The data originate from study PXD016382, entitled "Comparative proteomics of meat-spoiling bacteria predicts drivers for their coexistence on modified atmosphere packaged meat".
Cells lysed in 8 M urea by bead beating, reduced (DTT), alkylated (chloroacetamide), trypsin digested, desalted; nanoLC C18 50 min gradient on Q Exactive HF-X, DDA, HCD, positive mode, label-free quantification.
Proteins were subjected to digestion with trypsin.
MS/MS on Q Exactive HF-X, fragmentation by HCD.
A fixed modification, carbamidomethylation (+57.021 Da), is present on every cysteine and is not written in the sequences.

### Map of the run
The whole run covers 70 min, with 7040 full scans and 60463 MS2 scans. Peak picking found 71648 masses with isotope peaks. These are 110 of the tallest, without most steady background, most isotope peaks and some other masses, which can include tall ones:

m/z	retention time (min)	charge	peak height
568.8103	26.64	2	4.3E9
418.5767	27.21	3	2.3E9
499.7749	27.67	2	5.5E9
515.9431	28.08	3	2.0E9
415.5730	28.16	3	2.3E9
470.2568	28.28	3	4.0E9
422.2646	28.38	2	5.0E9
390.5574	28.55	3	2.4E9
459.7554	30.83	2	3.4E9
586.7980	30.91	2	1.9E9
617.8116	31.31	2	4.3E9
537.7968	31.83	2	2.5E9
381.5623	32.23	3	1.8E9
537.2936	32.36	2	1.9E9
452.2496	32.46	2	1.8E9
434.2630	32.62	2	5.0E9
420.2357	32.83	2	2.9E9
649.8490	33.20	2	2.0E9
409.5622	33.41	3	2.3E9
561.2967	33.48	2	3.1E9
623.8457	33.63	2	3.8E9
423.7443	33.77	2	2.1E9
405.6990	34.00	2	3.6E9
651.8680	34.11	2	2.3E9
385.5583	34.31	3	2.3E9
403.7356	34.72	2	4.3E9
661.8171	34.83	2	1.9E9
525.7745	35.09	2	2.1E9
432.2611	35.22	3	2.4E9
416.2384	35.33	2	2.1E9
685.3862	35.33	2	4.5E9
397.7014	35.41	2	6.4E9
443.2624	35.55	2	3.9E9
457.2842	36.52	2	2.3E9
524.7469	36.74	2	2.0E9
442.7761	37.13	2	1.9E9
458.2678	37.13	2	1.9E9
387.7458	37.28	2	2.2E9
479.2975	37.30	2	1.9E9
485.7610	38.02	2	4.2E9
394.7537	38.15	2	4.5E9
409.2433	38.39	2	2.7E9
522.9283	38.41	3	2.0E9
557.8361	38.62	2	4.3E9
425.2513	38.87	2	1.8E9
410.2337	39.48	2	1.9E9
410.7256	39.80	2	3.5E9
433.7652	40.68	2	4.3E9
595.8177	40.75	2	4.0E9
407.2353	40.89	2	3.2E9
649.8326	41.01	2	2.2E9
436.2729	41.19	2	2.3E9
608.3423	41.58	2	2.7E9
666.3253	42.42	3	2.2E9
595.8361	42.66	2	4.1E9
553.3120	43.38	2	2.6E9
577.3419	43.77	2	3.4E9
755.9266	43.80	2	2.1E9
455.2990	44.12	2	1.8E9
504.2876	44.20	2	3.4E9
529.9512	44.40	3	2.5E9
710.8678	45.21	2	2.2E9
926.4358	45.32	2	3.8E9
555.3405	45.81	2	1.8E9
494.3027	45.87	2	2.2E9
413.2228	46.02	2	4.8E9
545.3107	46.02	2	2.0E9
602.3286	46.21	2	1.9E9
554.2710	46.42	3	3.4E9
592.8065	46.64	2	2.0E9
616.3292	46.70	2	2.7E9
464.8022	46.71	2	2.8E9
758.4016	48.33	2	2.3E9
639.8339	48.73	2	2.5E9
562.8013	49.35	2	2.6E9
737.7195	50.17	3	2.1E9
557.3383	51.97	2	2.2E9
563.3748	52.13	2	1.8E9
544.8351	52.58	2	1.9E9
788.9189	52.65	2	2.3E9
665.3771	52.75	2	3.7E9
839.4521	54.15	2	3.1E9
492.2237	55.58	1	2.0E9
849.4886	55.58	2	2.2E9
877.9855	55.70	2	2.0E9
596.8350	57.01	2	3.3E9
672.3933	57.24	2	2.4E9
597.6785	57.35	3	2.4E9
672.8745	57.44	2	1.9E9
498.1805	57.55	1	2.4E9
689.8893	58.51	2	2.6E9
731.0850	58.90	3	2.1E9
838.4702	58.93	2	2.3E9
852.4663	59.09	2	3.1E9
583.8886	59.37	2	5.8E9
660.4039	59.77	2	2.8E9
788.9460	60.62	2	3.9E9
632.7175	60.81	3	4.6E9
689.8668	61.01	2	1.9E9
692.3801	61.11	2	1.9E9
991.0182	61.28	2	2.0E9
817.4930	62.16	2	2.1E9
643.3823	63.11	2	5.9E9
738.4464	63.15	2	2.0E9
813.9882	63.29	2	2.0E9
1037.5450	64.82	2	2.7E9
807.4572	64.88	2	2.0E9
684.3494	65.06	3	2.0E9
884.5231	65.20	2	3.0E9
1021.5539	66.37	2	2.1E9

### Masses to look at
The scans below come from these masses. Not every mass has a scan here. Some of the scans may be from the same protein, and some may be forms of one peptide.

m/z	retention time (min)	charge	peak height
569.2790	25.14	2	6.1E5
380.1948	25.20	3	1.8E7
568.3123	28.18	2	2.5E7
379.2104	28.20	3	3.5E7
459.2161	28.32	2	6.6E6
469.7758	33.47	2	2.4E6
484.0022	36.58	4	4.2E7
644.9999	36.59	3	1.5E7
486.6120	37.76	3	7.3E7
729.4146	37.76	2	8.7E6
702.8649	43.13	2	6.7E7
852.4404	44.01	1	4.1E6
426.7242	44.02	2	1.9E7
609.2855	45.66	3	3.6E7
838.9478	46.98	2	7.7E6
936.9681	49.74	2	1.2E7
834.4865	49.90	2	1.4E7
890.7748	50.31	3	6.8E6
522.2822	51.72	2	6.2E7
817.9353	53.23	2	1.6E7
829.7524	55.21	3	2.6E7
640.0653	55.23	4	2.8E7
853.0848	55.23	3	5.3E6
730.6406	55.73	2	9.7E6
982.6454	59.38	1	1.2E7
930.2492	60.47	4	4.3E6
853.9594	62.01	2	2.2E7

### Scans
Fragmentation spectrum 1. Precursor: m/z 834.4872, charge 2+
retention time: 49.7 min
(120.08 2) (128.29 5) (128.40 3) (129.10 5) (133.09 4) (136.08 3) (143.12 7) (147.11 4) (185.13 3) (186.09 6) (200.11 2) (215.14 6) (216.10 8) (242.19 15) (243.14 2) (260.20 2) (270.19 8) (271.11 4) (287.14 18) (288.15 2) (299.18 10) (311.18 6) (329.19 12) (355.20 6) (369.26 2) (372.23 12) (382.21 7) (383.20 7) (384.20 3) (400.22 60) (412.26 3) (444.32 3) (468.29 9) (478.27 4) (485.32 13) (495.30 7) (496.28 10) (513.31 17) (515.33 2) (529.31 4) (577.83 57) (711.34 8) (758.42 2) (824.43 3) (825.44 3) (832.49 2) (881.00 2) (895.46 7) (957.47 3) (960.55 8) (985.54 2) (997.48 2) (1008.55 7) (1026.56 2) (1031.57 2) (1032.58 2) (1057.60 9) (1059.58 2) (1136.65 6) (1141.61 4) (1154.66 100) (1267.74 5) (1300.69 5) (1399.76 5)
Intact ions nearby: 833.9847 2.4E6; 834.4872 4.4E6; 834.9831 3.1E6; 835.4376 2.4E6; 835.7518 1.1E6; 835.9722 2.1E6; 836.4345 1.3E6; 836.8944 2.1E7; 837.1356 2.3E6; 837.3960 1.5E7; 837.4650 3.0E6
Fragment ions:
147.11: y1 +K
260.20: y2 +L
444.32: y4 +LA
832.49: y8
960.55: y10 +GA
1057.60: y11 +P
529.31: y11(2+)
1154.66: y12 +P
577.83: y12(2+)
1267.74: y13 +L
215.14: b2 +LT
329.19: b3 +N
400.22: b4 +A
513.31: b5 +L
129.10: y1-H2O
242.19: y2-H2O
1136.65: y12-H2O
311.18: b3-H2O
382.21: b4-H2O
383.20: b4-NH3
495.30: b5-H2O
496.28: b5-NH3
372.23: a4
485.32: a5
185.13: internal AL
186.09: internal NA
216.10: internal TN
287.14: internal TNA
299.18: internal NAL
Leading candidate: LTNALPPGATATDLALK as its M+1 isotope
Est. probability: 99%
Protein: Aconitate hydratase (acnA, A0A1D2K4S7)

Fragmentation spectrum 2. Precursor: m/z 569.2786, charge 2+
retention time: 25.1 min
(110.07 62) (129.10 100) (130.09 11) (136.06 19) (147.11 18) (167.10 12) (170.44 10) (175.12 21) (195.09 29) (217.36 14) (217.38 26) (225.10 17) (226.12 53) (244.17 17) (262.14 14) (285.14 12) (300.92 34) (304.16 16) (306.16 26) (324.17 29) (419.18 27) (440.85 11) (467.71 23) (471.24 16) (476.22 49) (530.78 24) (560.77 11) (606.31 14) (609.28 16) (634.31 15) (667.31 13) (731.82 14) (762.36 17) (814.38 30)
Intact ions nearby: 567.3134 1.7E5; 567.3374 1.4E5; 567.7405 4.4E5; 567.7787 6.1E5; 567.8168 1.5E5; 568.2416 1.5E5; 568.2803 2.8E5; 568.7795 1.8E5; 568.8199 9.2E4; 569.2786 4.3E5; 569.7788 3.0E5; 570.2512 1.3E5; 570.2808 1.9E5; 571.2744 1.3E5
Fragment ions:
262.14: y2 +KD
667.31: y5 +YQN
814.38: y6 +F
476.22: y7(2+) +H
324.17: b3 +VSH
471.24: b4 +F
634.31: b5 +Y
762.36: b6 +Q
467.71: y7-NH3(2+)
306.16: b3-H2O
606.31: a5
560.77: precursor-NH3(2+)
110.07: imm. H
Leading candidate: VSHFYQNKD
Est. probability: 99%
Protein: Uridine kinase (udk, A0A1D2KAC8)

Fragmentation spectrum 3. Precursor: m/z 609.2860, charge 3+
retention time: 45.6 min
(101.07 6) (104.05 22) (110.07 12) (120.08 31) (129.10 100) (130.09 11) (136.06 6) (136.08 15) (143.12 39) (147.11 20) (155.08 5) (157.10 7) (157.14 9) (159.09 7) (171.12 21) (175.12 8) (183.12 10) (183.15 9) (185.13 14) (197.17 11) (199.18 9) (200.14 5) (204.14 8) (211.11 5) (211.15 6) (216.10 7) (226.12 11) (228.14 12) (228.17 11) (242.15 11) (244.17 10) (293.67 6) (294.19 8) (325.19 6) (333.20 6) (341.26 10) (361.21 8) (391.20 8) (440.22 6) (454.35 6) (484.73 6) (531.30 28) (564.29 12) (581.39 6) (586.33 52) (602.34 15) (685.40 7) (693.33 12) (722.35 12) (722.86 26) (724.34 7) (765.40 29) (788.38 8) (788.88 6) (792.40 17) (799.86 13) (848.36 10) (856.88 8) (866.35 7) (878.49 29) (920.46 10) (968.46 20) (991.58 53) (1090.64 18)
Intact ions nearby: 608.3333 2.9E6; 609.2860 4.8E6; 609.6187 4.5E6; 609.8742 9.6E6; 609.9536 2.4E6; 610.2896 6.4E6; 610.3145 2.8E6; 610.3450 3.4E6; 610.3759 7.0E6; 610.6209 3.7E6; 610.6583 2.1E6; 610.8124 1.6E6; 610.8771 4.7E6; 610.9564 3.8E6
Fragment ions:
175.12: y1 +R
391.20: y3 +TD
724.34: y6 +AFD
968.46: y8 +PF
484.73: y8(2+)
799.86: y13(2+)
856.88: y14(2+) +N
228.14: b2 +LN
211.11: b2-NH3
200.14: a2
110.07: imm. H
120.08: imm. F
136.08: imm. Y
Leading candidate: LNTNYDHPFAFDTDR
Est. probability: 90%
Protein: Uridine kinase (udk, A0A1D2KAC8)
Likely co-fragmented peptide: KVILYAPTWK, charge 2, m/z 609.88; its peaks: y1 147.11, b2 228.17, y2 333.20, b3 341.26, b4 454.35, y4 531.30, y5 602.34, y6 765.40, y7 878.49, y8 991.58, y9 1090.64

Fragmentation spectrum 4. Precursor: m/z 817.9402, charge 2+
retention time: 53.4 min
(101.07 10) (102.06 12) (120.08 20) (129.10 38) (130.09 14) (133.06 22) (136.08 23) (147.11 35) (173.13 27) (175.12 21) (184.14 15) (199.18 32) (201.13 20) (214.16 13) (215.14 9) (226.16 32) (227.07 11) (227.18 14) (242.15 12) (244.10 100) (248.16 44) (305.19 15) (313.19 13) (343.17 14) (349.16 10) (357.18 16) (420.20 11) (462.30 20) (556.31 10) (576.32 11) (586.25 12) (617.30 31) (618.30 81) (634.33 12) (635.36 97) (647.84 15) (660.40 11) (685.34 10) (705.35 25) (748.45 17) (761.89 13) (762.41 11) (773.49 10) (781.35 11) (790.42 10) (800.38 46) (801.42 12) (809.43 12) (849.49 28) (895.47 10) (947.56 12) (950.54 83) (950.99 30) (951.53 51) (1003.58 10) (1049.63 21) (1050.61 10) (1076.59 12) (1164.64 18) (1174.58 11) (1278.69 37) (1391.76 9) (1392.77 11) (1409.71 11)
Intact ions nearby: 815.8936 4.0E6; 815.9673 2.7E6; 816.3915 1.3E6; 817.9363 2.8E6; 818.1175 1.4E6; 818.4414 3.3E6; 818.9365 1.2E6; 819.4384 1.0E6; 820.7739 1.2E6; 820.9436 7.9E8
Fragment ions:
175.12: y1 +R
635.36: y5
748.45: y6 +L
849.49: y7 +T
950.54: y8 +T
1049.63: y9 +V
1164.64: y10 +D
1278.69: y11 +N
1391.76: y12 +L
244.10: b2 +DQ
357.18: b3 +L
586.25: b5 +ND
685.34: b6 +V
227.07: b2-NH3
809.43: precursor-NH3(2+)
343.17: internal LND
101.07: imm. Q
136.08: imm. Y
Leading candidate: DQLNDVTTLPYSIR
Est. probability: 90%
Protein: Aconitate hydratase (acnA, A0A1D2K4S7)

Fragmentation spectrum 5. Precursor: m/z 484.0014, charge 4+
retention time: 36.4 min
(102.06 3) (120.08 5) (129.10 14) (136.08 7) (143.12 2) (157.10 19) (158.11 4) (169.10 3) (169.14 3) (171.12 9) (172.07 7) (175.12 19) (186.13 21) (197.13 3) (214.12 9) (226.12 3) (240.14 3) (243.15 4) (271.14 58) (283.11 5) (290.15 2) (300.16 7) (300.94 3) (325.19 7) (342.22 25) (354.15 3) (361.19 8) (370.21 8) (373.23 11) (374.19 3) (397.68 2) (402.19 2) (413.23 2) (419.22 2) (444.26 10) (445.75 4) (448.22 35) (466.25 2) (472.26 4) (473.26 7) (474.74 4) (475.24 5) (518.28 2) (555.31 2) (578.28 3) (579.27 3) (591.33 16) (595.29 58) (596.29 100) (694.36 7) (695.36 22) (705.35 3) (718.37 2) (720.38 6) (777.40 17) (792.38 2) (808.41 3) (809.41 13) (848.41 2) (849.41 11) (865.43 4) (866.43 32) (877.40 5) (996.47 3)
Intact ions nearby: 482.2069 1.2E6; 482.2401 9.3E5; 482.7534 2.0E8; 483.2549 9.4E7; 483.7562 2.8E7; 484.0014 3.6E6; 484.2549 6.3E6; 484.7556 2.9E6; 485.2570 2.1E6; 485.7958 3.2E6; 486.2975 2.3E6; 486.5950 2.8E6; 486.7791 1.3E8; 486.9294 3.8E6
Fragment ions:
175.12: y1 +R
413.23: y3 +HT
555.31: y5 +AA
718.37: y6 +Y
996.47: y8 +YD
283.11: b3-NH3
354.15: b4-NH3
466.25: b5-H2O
595.29: b6-H2O
102.06: imm. E
136.08: imm. Y
Leading candidate: QGNAIEKPVYDYAAHTR
Est. probability: 90%
Protein: Uridine kinase (udk, A0A1D2KAC8)
Likely co-fragmented peptide: VGNVFSADR, charge 2, m/z 482.75; its peaks: b2 157.10, b3 271.14, y2 290.15, y3 361.19, b4 370.21, y4 448.22, y6 694.36, y7 808.41, y8 865.43

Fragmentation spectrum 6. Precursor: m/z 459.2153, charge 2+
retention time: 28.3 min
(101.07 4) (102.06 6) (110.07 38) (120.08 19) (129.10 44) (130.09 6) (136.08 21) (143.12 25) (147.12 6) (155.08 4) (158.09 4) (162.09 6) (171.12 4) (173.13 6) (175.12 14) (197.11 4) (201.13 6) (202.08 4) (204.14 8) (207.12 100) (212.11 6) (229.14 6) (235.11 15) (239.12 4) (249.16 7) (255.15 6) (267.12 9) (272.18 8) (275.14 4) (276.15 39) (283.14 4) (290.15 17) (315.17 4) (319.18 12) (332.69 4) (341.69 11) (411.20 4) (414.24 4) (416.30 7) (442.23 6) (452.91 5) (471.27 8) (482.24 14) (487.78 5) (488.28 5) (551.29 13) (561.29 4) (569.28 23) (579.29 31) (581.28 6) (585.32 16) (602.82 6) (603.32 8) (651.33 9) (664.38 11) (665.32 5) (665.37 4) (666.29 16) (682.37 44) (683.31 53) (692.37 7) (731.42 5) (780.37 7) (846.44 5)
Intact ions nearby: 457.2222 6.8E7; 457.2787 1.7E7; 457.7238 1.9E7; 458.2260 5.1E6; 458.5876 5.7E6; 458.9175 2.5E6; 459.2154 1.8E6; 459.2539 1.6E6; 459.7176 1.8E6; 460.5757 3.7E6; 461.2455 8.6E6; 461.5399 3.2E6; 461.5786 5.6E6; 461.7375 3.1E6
Fragment ions:
175.12: y1 +R
319.18: y3 +GS
482.24: y4 +Y
569.28: y5 +S
235.11: b2 +SF
158.09: y1-NH3
666.29: y6-NH3
207.12: a2
120.08: imm. F
136.08: imm. Y
Leading candidate: SFNSYGSR
Est. probability: 99%
Protein: Aconitate hydratase (acnA, A0A1D2K4S7)

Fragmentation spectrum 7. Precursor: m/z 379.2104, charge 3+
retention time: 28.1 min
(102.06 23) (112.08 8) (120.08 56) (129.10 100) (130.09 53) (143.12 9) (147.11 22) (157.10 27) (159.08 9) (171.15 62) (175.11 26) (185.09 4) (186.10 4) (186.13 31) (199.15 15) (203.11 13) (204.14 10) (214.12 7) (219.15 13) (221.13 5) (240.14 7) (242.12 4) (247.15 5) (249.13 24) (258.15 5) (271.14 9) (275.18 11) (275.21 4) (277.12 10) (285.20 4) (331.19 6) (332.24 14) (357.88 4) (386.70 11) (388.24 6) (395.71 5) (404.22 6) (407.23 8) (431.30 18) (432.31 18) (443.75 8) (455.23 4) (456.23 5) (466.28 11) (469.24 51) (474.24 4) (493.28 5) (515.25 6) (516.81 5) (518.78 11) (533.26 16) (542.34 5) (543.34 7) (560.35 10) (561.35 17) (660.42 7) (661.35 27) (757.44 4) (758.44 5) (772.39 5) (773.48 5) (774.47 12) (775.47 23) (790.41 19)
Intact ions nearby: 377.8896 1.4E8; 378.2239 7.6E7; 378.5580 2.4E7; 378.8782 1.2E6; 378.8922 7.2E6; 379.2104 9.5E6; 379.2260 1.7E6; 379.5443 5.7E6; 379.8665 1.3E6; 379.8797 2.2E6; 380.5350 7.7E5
Fragment ions:
147.11: y1 +K
204.14: y2 +G
275.18: y3 +A
404.22: y4 +E
533.26: y5 +E
331.19: y6(2+) +K
790.41: y7 +E
395.71: y7(2+)
469.24: y8(2+) +F
518.78: y9(2+) +V
199.15: b2 +VV
129.10: y1-H2O
130.09: y1-NH3
186.13: y2-H2O
258.15: y3-NH3
515.25: y5-H2O
772.39: y7-H2O
386.70: y7-H2O(2+)
171.15: a2
219.15: internal VF-CO
247.15: internal VF
249.13: internal FE-CO
277.12: internal FE
102.06: imm. E
120.08: imm. F
Leading candidate: VVFEKEEAGK
Est. probability: 99%
Protein: Aconitate hydratase (acnA, A0A1D2K4S7)

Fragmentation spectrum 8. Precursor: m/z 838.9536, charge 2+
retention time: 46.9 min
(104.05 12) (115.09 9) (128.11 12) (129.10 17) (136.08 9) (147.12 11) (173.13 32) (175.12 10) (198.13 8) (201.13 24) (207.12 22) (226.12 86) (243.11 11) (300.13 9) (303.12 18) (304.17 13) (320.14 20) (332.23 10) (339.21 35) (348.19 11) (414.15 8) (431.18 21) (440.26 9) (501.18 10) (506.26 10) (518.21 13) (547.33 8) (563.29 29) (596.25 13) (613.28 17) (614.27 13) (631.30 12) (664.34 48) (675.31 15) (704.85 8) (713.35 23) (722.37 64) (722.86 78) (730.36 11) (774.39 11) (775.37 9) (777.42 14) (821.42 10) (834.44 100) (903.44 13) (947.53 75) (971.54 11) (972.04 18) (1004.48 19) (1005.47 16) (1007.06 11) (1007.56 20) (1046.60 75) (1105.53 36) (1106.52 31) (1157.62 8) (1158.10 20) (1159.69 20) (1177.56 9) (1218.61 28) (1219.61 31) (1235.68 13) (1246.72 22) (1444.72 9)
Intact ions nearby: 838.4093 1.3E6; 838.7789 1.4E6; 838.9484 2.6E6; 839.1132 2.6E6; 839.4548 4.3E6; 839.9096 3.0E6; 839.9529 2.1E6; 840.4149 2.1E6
Fragment ions:
147.12: y1 +K
348.19: y4 +GSG
506.26: y6 +GT
563.29: y7 +G
664.34: y8 +T
777.42: y9 +I
834.44: y10 +G
947.53: y11 +I
1046.60: y12 +V
1159.69: y13 +I
1246.72: y14 +S
303.12: b3 +MGN
431.18: b4 +Q
518.21: b5 +S
631.30: b6 +I
730.36: b7 +V
129.10: y1-H2O
414.15: b4-NH3
501.18: b5-NH3
613.28: b6-H2O
614.27: b6-NH3
300.13: internal GNQ
104.05: imm. M
Leading candidate: MGNQSIVIGITGGTGSGK
Est. probability: 90%
Protein: Uridine kinase (udk, A0A1D2KAC8)

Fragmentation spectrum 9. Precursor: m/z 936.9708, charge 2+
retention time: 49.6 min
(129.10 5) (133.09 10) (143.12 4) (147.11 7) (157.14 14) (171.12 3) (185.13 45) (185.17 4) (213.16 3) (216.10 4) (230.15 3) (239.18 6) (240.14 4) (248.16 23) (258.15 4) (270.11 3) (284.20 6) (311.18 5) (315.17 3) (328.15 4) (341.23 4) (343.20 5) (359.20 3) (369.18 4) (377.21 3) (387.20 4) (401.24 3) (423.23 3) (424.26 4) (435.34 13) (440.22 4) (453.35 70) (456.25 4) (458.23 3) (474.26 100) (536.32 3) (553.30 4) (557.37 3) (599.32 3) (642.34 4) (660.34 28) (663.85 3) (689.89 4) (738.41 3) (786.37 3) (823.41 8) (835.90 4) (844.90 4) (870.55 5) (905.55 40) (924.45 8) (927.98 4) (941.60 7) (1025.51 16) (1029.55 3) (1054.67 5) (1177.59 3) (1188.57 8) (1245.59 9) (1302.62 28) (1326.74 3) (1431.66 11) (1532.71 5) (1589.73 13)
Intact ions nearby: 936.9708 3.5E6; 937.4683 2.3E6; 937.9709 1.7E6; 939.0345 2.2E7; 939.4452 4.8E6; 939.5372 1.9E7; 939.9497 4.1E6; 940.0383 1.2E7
Fragment ions:
147.11: y1 +K
248.16: y2 +T
377.21: y3 +E
474.26: y4 +P
660.34: y5 +W
823.41: y6 +Y
924.45: y7 +T
1025.51: y8 +T
1188.57: y9 +Y
1245.59: y10 +G
1302.62: y11 +G
1431.66: y12 +E
1532.71: y13 +T
1589.73: y14 +G
185.13: b2 +IA
284.20: b3 +V
341.23: b4 +G
129.10: y1-H2O
230.15: y2-H2O
456.25: y4-H2O
786.37: y14-H2O(2+)
835.90: y15-H2O(2+)
424.26: b5-H2O
553.30: b6-H2O
157.14: a2
143.12: internal AV-CO
171.12: internal AV
240.14: internal VGT-H2O
258.15: internal VGT
328.15: internal PET
Leading candidate: IAVGTEGGYTTYWPETK
Est. probability: 99%
Protein: Aconitate hydratase (acnA, A0A1D2K4S7)

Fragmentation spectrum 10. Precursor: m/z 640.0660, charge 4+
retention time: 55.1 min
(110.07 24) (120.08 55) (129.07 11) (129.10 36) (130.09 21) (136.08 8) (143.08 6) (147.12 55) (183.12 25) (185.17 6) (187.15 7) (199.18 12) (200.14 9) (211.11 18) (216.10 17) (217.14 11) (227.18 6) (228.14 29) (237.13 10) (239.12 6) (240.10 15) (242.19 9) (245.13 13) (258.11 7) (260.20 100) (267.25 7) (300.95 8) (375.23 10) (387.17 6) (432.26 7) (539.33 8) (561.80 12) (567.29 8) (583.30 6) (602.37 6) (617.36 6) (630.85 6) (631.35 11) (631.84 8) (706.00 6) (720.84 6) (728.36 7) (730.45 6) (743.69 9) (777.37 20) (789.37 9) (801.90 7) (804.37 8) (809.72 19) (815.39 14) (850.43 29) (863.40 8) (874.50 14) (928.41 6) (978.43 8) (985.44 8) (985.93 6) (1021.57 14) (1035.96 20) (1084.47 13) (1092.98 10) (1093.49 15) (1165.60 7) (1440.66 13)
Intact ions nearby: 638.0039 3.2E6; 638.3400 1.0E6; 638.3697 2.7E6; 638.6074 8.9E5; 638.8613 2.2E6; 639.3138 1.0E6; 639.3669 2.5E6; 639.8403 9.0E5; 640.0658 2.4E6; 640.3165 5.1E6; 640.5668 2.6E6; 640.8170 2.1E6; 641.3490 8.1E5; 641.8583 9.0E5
Fragment ions:
147.12: y1 +K
260.20: y2 +I
375.23: y3 +D
561.80: y9(2+)
801.90: y13(2+)
850.43: y14(2+) +P
567.29: y14(3+)
743.69: y18(3+)
777.37: y19(3+) +T
815.39: y20(3+) +N
228.14: b2 +LN
129.10: y1-H2O
130.09: y1-NH3
242.19: y2-H2O
211.11: b2-NH3
200.14: a2
216.10: internal NT
217.14: internal PF-CO
245.13: internal PF
110.07: imm. H
120.08: imm. F
136.08: imm. Y
Leading candidate: LNTNYDHPFAFDTDRFIDDIK
Est. probability: 99%
Protein: Uridine kinase (udk, A0A1D2KAC8)

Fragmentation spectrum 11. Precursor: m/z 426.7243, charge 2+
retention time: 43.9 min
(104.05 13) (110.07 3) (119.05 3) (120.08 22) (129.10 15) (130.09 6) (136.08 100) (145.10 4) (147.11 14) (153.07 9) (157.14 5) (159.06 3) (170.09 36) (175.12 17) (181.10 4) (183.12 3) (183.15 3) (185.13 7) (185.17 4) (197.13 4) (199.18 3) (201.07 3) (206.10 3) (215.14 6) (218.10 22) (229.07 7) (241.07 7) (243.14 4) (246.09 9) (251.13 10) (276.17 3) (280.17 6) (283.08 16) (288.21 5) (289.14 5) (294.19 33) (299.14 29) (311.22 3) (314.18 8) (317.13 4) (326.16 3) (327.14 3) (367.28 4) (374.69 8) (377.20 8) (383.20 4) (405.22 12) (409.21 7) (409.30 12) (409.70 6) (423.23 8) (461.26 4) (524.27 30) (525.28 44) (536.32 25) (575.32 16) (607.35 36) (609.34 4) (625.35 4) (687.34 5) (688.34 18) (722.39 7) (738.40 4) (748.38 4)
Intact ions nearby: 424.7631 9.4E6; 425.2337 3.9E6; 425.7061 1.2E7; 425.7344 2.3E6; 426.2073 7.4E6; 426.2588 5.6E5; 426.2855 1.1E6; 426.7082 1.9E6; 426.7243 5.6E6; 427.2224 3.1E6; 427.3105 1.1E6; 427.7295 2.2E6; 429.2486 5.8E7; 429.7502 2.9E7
Fragment ions:
147.11: y1 +K
294.19: y2 +F
423.23: y3 +E
536.32: y4 +L
607.35: y5 +A
738.40: y6 +M
246.09: b2 +NM
317.13: b3 +A
129.10: y1-H2O
130.09: y1-NH3
276.17: y2-H2O
405.22: y3-H2O
229.07: b2-NH3
218.10: a2
289.14: a3
314.18: internal ALE
104.05: imm. M
120.08: imm. F
Leading candidate: NMALEFK
Est. probability: 99%
Protein: Aconitate hydratase (acnA, A0A1D2K4S7)

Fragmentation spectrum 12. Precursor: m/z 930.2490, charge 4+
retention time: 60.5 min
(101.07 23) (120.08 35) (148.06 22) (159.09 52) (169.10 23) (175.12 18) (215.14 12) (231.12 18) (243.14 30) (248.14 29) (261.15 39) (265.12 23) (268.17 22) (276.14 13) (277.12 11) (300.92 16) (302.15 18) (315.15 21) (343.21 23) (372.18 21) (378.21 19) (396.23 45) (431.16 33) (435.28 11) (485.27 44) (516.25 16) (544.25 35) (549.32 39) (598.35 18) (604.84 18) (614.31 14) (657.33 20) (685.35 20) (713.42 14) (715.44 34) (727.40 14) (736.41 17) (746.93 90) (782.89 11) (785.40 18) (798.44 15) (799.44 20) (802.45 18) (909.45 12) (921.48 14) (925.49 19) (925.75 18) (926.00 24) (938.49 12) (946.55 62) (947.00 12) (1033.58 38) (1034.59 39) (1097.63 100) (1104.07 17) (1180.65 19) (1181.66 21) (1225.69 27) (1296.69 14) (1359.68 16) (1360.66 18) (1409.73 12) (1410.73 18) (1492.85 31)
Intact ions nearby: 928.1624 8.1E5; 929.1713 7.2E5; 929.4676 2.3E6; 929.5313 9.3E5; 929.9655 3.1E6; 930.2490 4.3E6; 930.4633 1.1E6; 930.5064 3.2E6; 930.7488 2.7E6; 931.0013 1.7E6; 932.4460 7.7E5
Fragment ions:
175.12: y1 +R
343.21: y3 +PA
715.44: y6 +PFK
1097.63: y10
549.32: y10(2+)
1225.69: y11 +Q
1492.85: y14 +PAV
746.93: y14(2+)
276.14: b2 +QF
604.84: y11-NH3(2+)
802.45: y15-NH3(2+)
431.16: b4-NH3
544.25: b5-NH3
657.33: b6-NH3
1104.07: b19-H2O(2+)
101.07: a1
248.14: a2
925.49: precursor-H2O(4+)
169.10: internal PA
215.14: internal IT
268.17: internal PAV
315.15: internal QW
396.23: internal QPAV
120.08: imm. F
159.09: imm. W
Leading candidate: QFDGLIITEEHVEALSQWQPAVQPGEVPFKPAR as its M+1 isotope
Est. probability: 50%
Other contenders: Q(+0.98)FDGLIITEEHVEALSQWQPAVQPGEVPFKPAR 5%
The 1 Da shift has two readings: isotope or deamidation.
Protein: Aconitate hydratase (acnA, A0A1D2K4S7), if the peptide is right

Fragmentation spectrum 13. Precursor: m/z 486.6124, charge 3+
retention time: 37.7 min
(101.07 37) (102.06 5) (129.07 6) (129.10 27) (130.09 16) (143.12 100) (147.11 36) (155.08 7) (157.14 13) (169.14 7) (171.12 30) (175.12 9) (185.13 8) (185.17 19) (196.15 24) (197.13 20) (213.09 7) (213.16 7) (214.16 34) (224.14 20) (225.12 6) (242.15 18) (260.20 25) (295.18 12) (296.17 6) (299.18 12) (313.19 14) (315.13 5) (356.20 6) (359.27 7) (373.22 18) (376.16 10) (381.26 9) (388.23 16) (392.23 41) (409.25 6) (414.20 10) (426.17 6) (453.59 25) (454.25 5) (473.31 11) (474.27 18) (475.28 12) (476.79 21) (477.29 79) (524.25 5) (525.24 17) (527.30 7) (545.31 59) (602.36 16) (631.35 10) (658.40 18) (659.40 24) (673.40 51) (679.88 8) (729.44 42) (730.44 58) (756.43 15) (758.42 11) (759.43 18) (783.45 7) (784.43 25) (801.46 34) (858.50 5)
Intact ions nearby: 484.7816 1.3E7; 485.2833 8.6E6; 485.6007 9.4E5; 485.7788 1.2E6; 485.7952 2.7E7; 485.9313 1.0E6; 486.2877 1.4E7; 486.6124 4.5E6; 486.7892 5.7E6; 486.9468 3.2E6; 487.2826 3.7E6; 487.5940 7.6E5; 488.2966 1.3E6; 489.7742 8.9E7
Fragment ions:
147.11: y1 +K
388.23: y4 +PGS
756.43: y8
631.35: y12(2+)
679.88: y13(2+) +P
453.59: y13(3+)
197.13: b2 +VP
129.10: y1-H2O
130.09: y1-NH3
527.30: b10-NH3(2+)
169.14: a2
Leading candidate: VPDYVKPSLAPGSK
Est. probability: 90%
Protein: Aconitate hydratase (acnA, A0A1D2K4S7)
Likely co-fragmented peptide: QLAIATPTR, charge 2, m/z 485.80; its peaks: y1 175.12, b2 242.15, b3 313.19, y3 373.22, y5 545.31, y6 658.40, y7 729.44

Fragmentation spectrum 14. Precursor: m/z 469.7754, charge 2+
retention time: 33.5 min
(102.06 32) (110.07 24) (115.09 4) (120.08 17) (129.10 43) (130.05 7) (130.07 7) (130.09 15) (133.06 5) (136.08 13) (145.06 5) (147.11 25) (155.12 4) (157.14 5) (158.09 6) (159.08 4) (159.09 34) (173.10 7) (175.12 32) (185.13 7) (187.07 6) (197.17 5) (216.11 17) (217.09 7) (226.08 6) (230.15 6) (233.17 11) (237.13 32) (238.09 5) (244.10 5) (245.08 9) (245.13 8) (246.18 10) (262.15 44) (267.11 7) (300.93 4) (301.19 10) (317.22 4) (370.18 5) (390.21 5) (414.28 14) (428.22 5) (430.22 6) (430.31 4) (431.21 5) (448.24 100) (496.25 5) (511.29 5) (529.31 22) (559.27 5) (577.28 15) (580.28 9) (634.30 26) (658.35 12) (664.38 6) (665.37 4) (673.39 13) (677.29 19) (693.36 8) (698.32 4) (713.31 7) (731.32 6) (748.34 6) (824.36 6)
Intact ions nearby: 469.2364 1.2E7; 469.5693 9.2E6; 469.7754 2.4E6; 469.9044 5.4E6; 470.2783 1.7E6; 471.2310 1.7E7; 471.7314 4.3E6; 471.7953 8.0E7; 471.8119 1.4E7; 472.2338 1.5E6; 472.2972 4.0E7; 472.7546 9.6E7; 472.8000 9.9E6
Fragment ions:
147.11: y1 +K
246.18: y2 +V
430.31: y4 +AL
267.11: b2 +HE
580.28: b5 +IEA
693.36: b6 +L
129.10: y1-H2O
130.09: y1-NH3
665.37: a6
102.06: imm. E
110.07: imm. H
Leading candidate: HEIEALVK
Est. probability: 90%
Protein: Aconitate hydratase (acnA, A0A1D2K4S7)
Likely co-fragmented peptide: KTALDENGEWSR, charge 3, m/z 469.24; its peaks: y1 175.12, b2 230.15, y2 262.15, b3 301.19, b4 414.28, y3 448.24, b5 529.31, y4 577.28, y5 634.30, b6 658.35, y6 748.34

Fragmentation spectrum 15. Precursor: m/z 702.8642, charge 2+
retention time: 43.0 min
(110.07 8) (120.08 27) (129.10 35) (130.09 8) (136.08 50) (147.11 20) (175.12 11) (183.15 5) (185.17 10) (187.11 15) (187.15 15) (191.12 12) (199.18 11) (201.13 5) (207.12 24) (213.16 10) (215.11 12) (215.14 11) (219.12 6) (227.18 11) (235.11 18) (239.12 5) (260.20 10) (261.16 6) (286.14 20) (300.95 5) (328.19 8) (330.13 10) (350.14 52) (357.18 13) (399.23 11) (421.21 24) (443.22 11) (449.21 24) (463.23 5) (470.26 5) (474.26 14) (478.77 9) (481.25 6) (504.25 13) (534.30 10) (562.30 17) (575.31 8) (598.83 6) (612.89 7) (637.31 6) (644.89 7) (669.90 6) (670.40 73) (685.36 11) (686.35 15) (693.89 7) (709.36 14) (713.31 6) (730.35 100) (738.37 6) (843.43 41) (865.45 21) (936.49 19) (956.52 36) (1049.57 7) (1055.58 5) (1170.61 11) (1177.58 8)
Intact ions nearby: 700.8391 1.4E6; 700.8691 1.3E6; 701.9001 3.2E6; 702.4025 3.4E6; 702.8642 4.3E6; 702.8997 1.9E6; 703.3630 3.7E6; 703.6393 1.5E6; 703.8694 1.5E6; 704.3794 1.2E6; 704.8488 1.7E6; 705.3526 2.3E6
Fragment ions:
147.11: y1 +K
261.16: y2 +N
504.25: y5 +GGE
730.35: y7 +PE
843.43: y8 +I
956.52: y9 +I
478.77: y9(2+)
1055.58: y10 +V
1170.61: y11 +D
235.11: b2 +YA
350.14: b3 +D
449.21: b4 +V
562.30: b5 +I
129.10: y1-H2O
130.09: y1-NH3
207.12: a2
421.21: a4
534.30: a5
185.17: internal VI-CO
199.18: internal II-CO
213.16: internal VI
227.18: internal II
328.19: internal DVI
399.23: internal ADVI
136.08: imm. Y
Leading candidate: YADVIIPEGGENK
Est. probability: 99%
Protein: Uridine kinase (udk, A0A1D2KAC8)
Likely co-fragmented peptide: DVAALAGVSTSTASR, charge 2, m/z 703.38; its peaks: y1 175.12, b2 215.11, b3 286.14, b4 357.18, y7 709.36, y9 865.45, y10 936.49, y11 1049.57

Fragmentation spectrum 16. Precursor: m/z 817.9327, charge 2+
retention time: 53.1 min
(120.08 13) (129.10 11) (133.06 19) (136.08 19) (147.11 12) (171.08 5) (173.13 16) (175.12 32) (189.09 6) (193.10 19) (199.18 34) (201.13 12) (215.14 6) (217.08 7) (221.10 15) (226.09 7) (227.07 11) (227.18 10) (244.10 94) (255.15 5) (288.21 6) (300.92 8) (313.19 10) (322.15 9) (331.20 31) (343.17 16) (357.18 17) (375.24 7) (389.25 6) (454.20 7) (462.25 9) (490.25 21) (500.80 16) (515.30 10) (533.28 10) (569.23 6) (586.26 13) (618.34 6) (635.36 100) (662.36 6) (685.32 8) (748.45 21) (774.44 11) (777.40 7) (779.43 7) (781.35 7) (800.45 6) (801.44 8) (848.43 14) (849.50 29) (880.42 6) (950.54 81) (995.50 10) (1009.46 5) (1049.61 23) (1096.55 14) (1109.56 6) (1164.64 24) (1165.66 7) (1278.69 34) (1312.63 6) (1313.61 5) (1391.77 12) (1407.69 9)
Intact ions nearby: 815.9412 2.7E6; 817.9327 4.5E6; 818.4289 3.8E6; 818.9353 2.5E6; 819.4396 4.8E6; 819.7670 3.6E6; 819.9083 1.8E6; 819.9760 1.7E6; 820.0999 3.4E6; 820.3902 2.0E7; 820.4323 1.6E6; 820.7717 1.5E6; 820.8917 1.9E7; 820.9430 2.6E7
Same precursor as scan 4 and at about the same time. The peaks in common include scan 4's y5, y6, y7, y8, y9, y10, y11 and y12.
Fragment ions:
175.12: y1 +R
288.21: y2 +I
375.24: y3 +S
635.36: y5 +PY
748.45: y6 +L
849.50: y7 +T
950.54: y8 +T
1049.61: y9 +V
1164.64: y10 +D
1278.69: y11 +N
1391.77: y12 +L
244.10: b2 +DQ
357.18: b3 +L
586.26: b5 +ND
685.32: b6 +V
618.34: y5-NH3
226.09: b2-H2O
227.07: b2-NH3
454.20: b4-NH3
569.23: b5-NH3
173.13: internal VT-CO
201.13: internal VT
215.14: internal TL
343.17: internal LND
136.08: imm. Y
Leading candidate: DQLNDVTTLPYSIR
Est. probability: 99%
Protein: Aconitate hydratase (acnA, A0A1D2K4S7)
Likely co-fragmented peptide: IIDGNNDLFVAMPSK, charge 2, m/z 817.42; its peaks: y1 147.11, b2 227.18, y3 331.20, y4 462.25, y5 533.28, y7 779.43, y13 1407.69

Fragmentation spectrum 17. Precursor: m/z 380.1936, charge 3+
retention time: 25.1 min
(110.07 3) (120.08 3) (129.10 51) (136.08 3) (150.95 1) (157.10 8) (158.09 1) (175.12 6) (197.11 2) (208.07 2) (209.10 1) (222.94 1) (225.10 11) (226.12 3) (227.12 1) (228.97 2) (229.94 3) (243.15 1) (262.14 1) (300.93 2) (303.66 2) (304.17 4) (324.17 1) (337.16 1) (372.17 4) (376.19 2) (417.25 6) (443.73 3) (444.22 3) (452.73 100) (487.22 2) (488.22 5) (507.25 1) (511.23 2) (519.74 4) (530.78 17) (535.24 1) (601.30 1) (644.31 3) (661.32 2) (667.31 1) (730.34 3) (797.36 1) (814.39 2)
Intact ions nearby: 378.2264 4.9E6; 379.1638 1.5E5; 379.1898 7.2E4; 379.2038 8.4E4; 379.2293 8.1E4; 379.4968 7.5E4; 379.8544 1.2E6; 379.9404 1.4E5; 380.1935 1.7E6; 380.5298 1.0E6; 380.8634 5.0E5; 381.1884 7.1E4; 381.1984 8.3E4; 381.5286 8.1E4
Fragment ions:
262.14: y2 +KD
376.19: y3 +N
667.31: y5 +YQ
814.39: y6 +F
519.74: y8(2+) +SH
324.17: b3 +VSH
487.22: y4-NH3
797.36: y6-NH3
511.23: y8-NH3(2+)
227.12: b4-H2O(2+)
110.07: imm. H
120.08: imm. F
136.08: imm. Y
Leading candidate: VSHFYQNKD as its M+1 isotope
Est. probability: 65%
Protein: Uridine kinase (udk, A0A1D2KAC8), if the peptide is right

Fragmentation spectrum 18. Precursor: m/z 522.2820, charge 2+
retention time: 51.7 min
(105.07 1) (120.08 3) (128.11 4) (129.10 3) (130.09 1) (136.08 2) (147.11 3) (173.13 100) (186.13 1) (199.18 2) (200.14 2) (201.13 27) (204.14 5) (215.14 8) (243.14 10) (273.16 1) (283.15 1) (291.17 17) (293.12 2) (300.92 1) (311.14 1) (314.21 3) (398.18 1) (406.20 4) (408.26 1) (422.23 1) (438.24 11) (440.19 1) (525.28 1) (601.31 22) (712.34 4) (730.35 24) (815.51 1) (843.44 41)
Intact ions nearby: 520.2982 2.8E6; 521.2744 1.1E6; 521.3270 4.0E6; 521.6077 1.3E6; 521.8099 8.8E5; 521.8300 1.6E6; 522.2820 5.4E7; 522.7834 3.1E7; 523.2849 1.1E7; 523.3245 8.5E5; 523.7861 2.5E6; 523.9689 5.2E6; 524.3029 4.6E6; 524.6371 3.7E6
Fragment ions:
147.11: y1 +K
204.14: y2 +G
291.17: y3 +S
438.24: y4 +F
601.31: y5 +Y
730.35: y6 +E
843.44: y7 +I
201.13: b2 +SI
314.21: b3 +I
129.10: y1-H2O
130.09: y1-NH3
186.13: y2-H2O
273.16: y3-H2O
712.34: y6-H2O
173.13: a2
215.14: internal IE-CO
243.14: internal IE
283.15: internal YF-CO
293.12: internal EY
311.14: internal YF
398.18: internal YFS
406.20: internal IEY
440.19: internal EYF
120.08: imm. F
136.08: imm. Y
Leading candidate: SIIEYFSGK
Est. probability: 99%
Protein: Uridine kinase (udk, A0A1D2KAC8)

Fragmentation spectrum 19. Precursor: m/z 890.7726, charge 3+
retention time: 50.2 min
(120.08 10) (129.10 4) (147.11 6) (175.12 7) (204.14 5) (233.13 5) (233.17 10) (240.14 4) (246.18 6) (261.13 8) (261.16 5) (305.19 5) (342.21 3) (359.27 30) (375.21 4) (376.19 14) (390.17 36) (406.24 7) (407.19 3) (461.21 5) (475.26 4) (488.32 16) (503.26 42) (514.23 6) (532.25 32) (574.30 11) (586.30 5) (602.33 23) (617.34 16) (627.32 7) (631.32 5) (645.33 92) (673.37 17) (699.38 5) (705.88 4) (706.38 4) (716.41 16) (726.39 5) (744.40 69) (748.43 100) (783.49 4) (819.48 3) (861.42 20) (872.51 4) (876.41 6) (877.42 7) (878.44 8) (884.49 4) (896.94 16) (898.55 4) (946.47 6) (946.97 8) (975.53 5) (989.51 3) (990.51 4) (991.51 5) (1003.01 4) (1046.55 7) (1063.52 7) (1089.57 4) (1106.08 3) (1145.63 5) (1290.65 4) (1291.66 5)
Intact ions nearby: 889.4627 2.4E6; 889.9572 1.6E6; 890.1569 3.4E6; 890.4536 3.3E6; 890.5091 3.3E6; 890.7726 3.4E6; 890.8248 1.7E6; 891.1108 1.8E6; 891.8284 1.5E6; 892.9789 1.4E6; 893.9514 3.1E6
Fragment ions:
175.12: y1 +R
861.42: y16(2+)
896.94: y17(2+) +A
946.47: y18(2+) +V
1003.01: y19(2+) +L
120.08: imm. F
946.97: y18(2+) M+1
Leading candidate: ESFETALVAPSGNQGFGLSKEESER as its M+1 isotope
Est. probability: 60%
Protein: Aconitate hydratase (acnA, A0A1D2K4S7), if the peptide is right

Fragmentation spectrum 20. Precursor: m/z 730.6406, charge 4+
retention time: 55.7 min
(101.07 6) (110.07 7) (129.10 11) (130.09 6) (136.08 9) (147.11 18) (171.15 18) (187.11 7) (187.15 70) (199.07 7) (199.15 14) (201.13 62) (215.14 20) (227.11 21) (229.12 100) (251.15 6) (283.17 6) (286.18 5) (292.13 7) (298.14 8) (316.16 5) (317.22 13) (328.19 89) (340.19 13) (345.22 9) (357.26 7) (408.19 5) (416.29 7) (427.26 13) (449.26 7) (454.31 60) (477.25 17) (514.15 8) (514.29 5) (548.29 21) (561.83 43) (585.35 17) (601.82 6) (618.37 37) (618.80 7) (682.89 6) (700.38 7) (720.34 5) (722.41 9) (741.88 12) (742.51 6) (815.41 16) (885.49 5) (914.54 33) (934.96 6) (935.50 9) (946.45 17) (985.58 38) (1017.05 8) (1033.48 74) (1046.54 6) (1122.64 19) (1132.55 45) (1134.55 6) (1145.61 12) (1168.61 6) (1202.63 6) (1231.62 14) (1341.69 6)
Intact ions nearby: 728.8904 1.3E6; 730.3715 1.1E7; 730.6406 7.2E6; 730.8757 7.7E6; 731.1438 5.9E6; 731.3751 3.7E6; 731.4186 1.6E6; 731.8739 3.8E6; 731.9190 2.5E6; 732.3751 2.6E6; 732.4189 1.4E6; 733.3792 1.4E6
Fragment ions:
147.11: y1 +K
345.22: y3 +PT
1341.69: y11
1017.05: y17(2+)
1145.61: y19(2+) +EQ
215.14: b2 +TI
129.10: y1-H2O
130.09: y1-NH3
328.19: y3-NH3
229.12: y4-NH3(2+)
548.29: y9-H2O(2+)
187.15: a2
286.18: internal SVV
298.14: internal ESV-H2O
316.16: internal ESV
340.19: internal IEP
101.07: imm. Q
110.07: imm. H
136.08: imm. Y
Leading candidate: TIESVVEQYTTVVKPMHNQFIEPTK as its M+1 isotope
Est. probability: 60%
Protein: Uridine kinase (udk, A0A1D2KAC8), if the peptide is right

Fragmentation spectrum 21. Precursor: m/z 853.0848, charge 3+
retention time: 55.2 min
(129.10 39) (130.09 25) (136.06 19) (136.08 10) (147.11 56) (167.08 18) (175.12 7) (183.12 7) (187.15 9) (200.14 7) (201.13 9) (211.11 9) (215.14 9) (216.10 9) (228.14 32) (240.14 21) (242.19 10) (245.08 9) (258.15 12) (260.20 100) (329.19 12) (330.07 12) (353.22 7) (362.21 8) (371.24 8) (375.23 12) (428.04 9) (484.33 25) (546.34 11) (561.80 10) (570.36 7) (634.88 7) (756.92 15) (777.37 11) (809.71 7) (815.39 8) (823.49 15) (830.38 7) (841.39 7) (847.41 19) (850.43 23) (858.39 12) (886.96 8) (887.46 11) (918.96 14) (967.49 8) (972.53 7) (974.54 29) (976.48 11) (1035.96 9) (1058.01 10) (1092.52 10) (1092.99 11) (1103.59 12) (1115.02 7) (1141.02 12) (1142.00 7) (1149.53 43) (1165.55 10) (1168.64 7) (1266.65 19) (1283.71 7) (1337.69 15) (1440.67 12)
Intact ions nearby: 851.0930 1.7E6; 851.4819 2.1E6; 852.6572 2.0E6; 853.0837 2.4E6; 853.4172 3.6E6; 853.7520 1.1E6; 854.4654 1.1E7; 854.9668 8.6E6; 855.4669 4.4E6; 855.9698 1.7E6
The same neutral mass as scan 10, in a different charge state and at about the same time. Recurring here: scan 10's b2, y1, y2, y3, y9(2+), y14(2+), y19(3+) and y20(3+).
Fragment ions:
147.11: y1 +K
260.20: y2 +I
375.23: y3 +D
561.80: y9(2+)
850.43: y14(2+)
918.96: y15(2+) +H
976.48: y16(2+) +D
1058.01: y17(2+) +Y
1115.02: y18(2+) +N
1165.55: y19(2+) +T
777.37: y19(3+)
815.39: y20(3+) +N
228.14: b2 +LN
329.19: b3 +T
858.39: b7
1149.53: b19(2+)
129.10: y1-H2O
130.09: y1-NH3
242.19: y2-H2O
211.11: b2-NH3
1141.02: b19-NH3(2+)
200.14: a2
847.41: precursor-NH3(3+)
216.10: internal NT
136.08: imm. Y
Leading candidate: LNTNYDHPFAFDTDRFIDDIK
Est. probability: 99%
Protein: Uridine kinase (udk, A0A1D2KAC8)

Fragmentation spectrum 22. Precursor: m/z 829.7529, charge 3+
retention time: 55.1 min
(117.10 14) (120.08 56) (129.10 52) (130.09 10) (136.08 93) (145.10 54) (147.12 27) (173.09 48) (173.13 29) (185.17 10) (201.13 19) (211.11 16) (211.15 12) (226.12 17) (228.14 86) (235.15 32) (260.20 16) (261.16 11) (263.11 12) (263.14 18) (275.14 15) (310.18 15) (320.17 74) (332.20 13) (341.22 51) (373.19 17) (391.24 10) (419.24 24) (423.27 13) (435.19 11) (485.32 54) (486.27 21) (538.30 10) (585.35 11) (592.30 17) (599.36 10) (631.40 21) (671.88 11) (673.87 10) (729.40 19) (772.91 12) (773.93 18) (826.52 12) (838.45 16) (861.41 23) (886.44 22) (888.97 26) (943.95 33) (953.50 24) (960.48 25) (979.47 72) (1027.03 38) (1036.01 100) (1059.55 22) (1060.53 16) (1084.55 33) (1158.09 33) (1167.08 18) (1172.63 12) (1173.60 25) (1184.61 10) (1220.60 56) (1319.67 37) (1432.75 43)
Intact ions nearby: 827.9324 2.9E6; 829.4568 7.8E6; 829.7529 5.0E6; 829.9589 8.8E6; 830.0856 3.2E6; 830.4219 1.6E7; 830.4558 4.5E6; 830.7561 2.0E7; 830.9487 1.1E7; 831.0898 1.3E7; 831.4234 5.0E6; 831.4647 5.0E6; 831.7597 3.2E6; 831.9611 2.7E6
Fragment ions:
631.40: y5
673.87: y12(2+)
773.93: y14(2+) +SL
838.45: y15(2+) +E
888.97: y16(2+) +T
953.50: y17(2+) +E
1027.03: y18(2+) +F
1084.55: y19(2+) +D
1158.09: y20(2+) +F
173.09: b2 +TA
320.17: b3 +F
435.19: b4 +D
145.10: a2
120.08: imm. F
Leading candidate: TAFDFETESLGTDKEGQPVFLR
Est. probability: 90%
Protein: Aconitate hydratase (acnA, A0A1D2K4S7)
Likely co-fragmented peptide: IPFQLVVGDEEVANK, charge 2, m/z 829.46; its peaks: y1 147.12, b2 211.15, y2 261.16, y3 332.20, b5 599.36, y8 861.41, y9 960.48, y10 1059.55, y11 1172.63

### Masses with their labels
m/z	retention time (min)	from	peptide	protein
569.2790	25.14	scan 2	VSHFYQNKD	udk
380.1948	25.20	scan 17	VSHFYQNKD as its M+1 isotope (uncertain)	udk, if the peptide is right
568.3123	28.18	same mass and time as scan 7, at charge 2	VVFEKEEAGK	acnA
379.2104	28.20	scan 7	VVFEKEEAGK	acnA
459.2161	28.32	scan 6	SFNSYGSR	acnA
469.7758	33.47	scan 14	HEIEALVK	acnA
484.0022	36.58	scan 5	QGNAIEKPVYDYAAHTR	udk
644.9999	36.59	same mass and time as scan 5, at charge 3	QGNAIEKPVYDYAAHTR	udk
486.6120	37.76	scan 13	VPDYVKPSLAPGSK	acnA
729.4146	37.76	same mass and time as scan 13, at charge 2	VPDYVKPSLAPGSK	acnA
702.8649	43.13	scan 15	YADVIIPEGGENK	udk
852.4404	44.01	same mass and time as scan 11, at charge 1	NMALEFK	acnA
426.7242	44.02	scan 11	NMALEFK	acnA
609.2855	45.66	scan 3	LNTNYDHPFAFDTDR	udk
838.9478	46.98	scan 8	MGNQSIVIGITGGTGSGK	udk
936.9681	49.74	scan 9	IAVGTEGGYTTYWPETK	acnA
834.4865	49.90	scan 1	LTNALPPGATATDLALK as its M+1 isotope	acnA
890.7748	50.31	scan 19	ESFETALVAPSGNQGFGLSKEESER as its M+1 isotope (uncertain)	acnA, if the peptide is right
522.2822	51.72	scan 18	SIIEYFSGK	udk
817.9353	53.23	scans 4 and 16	DQLNDVTTLPYSIR	acnA
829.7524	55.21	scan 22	TAFDFETESLGTDKEGQPVFLR	acnA
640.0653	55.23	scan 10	LNTNYDHPFAFDTDRFIDDIK	udk
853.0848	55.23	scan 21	LNTNYDHPFAFDTDRFIDDIK	udk
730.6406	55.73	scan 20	TIESVVEQYTTVVKPMHNQFIEPTK as its M+1 isotope (uncertain)	udk, if the peptide is right
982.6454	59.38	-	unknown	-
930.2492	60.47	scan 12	QFDGLIITEEHVEALSQWQPAVQPGEVPFKPAR as its M+1 isotope (uncertain)	acnA, if the peptide is right
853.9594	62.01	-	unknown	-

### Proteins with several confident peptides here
- Scans 1, 4, 6, 7, 9, 11, 13, 14, 16 and 22: 9 peptides of Aconitate hydratase (acnA, A0A1D2K4S7). These scans cover residues 29-42, 143-149, 189-198, 252-268, 466-479, 569-590, 597-604, 708-715 and 736-752 of its 899 residues. Scans 12 and 19 may belong here too.
- Scans 2, 3, 5, 8, 10, 15, 18 and 21: 7 peptides of Uridine kinase (udk, A0A1D2KAC8). These scans cover residues 1-18, 24-32, 55-75, 79-95, 179-191 and 201-209 of its 209 residues. Scans 17 and 20 may belong here too.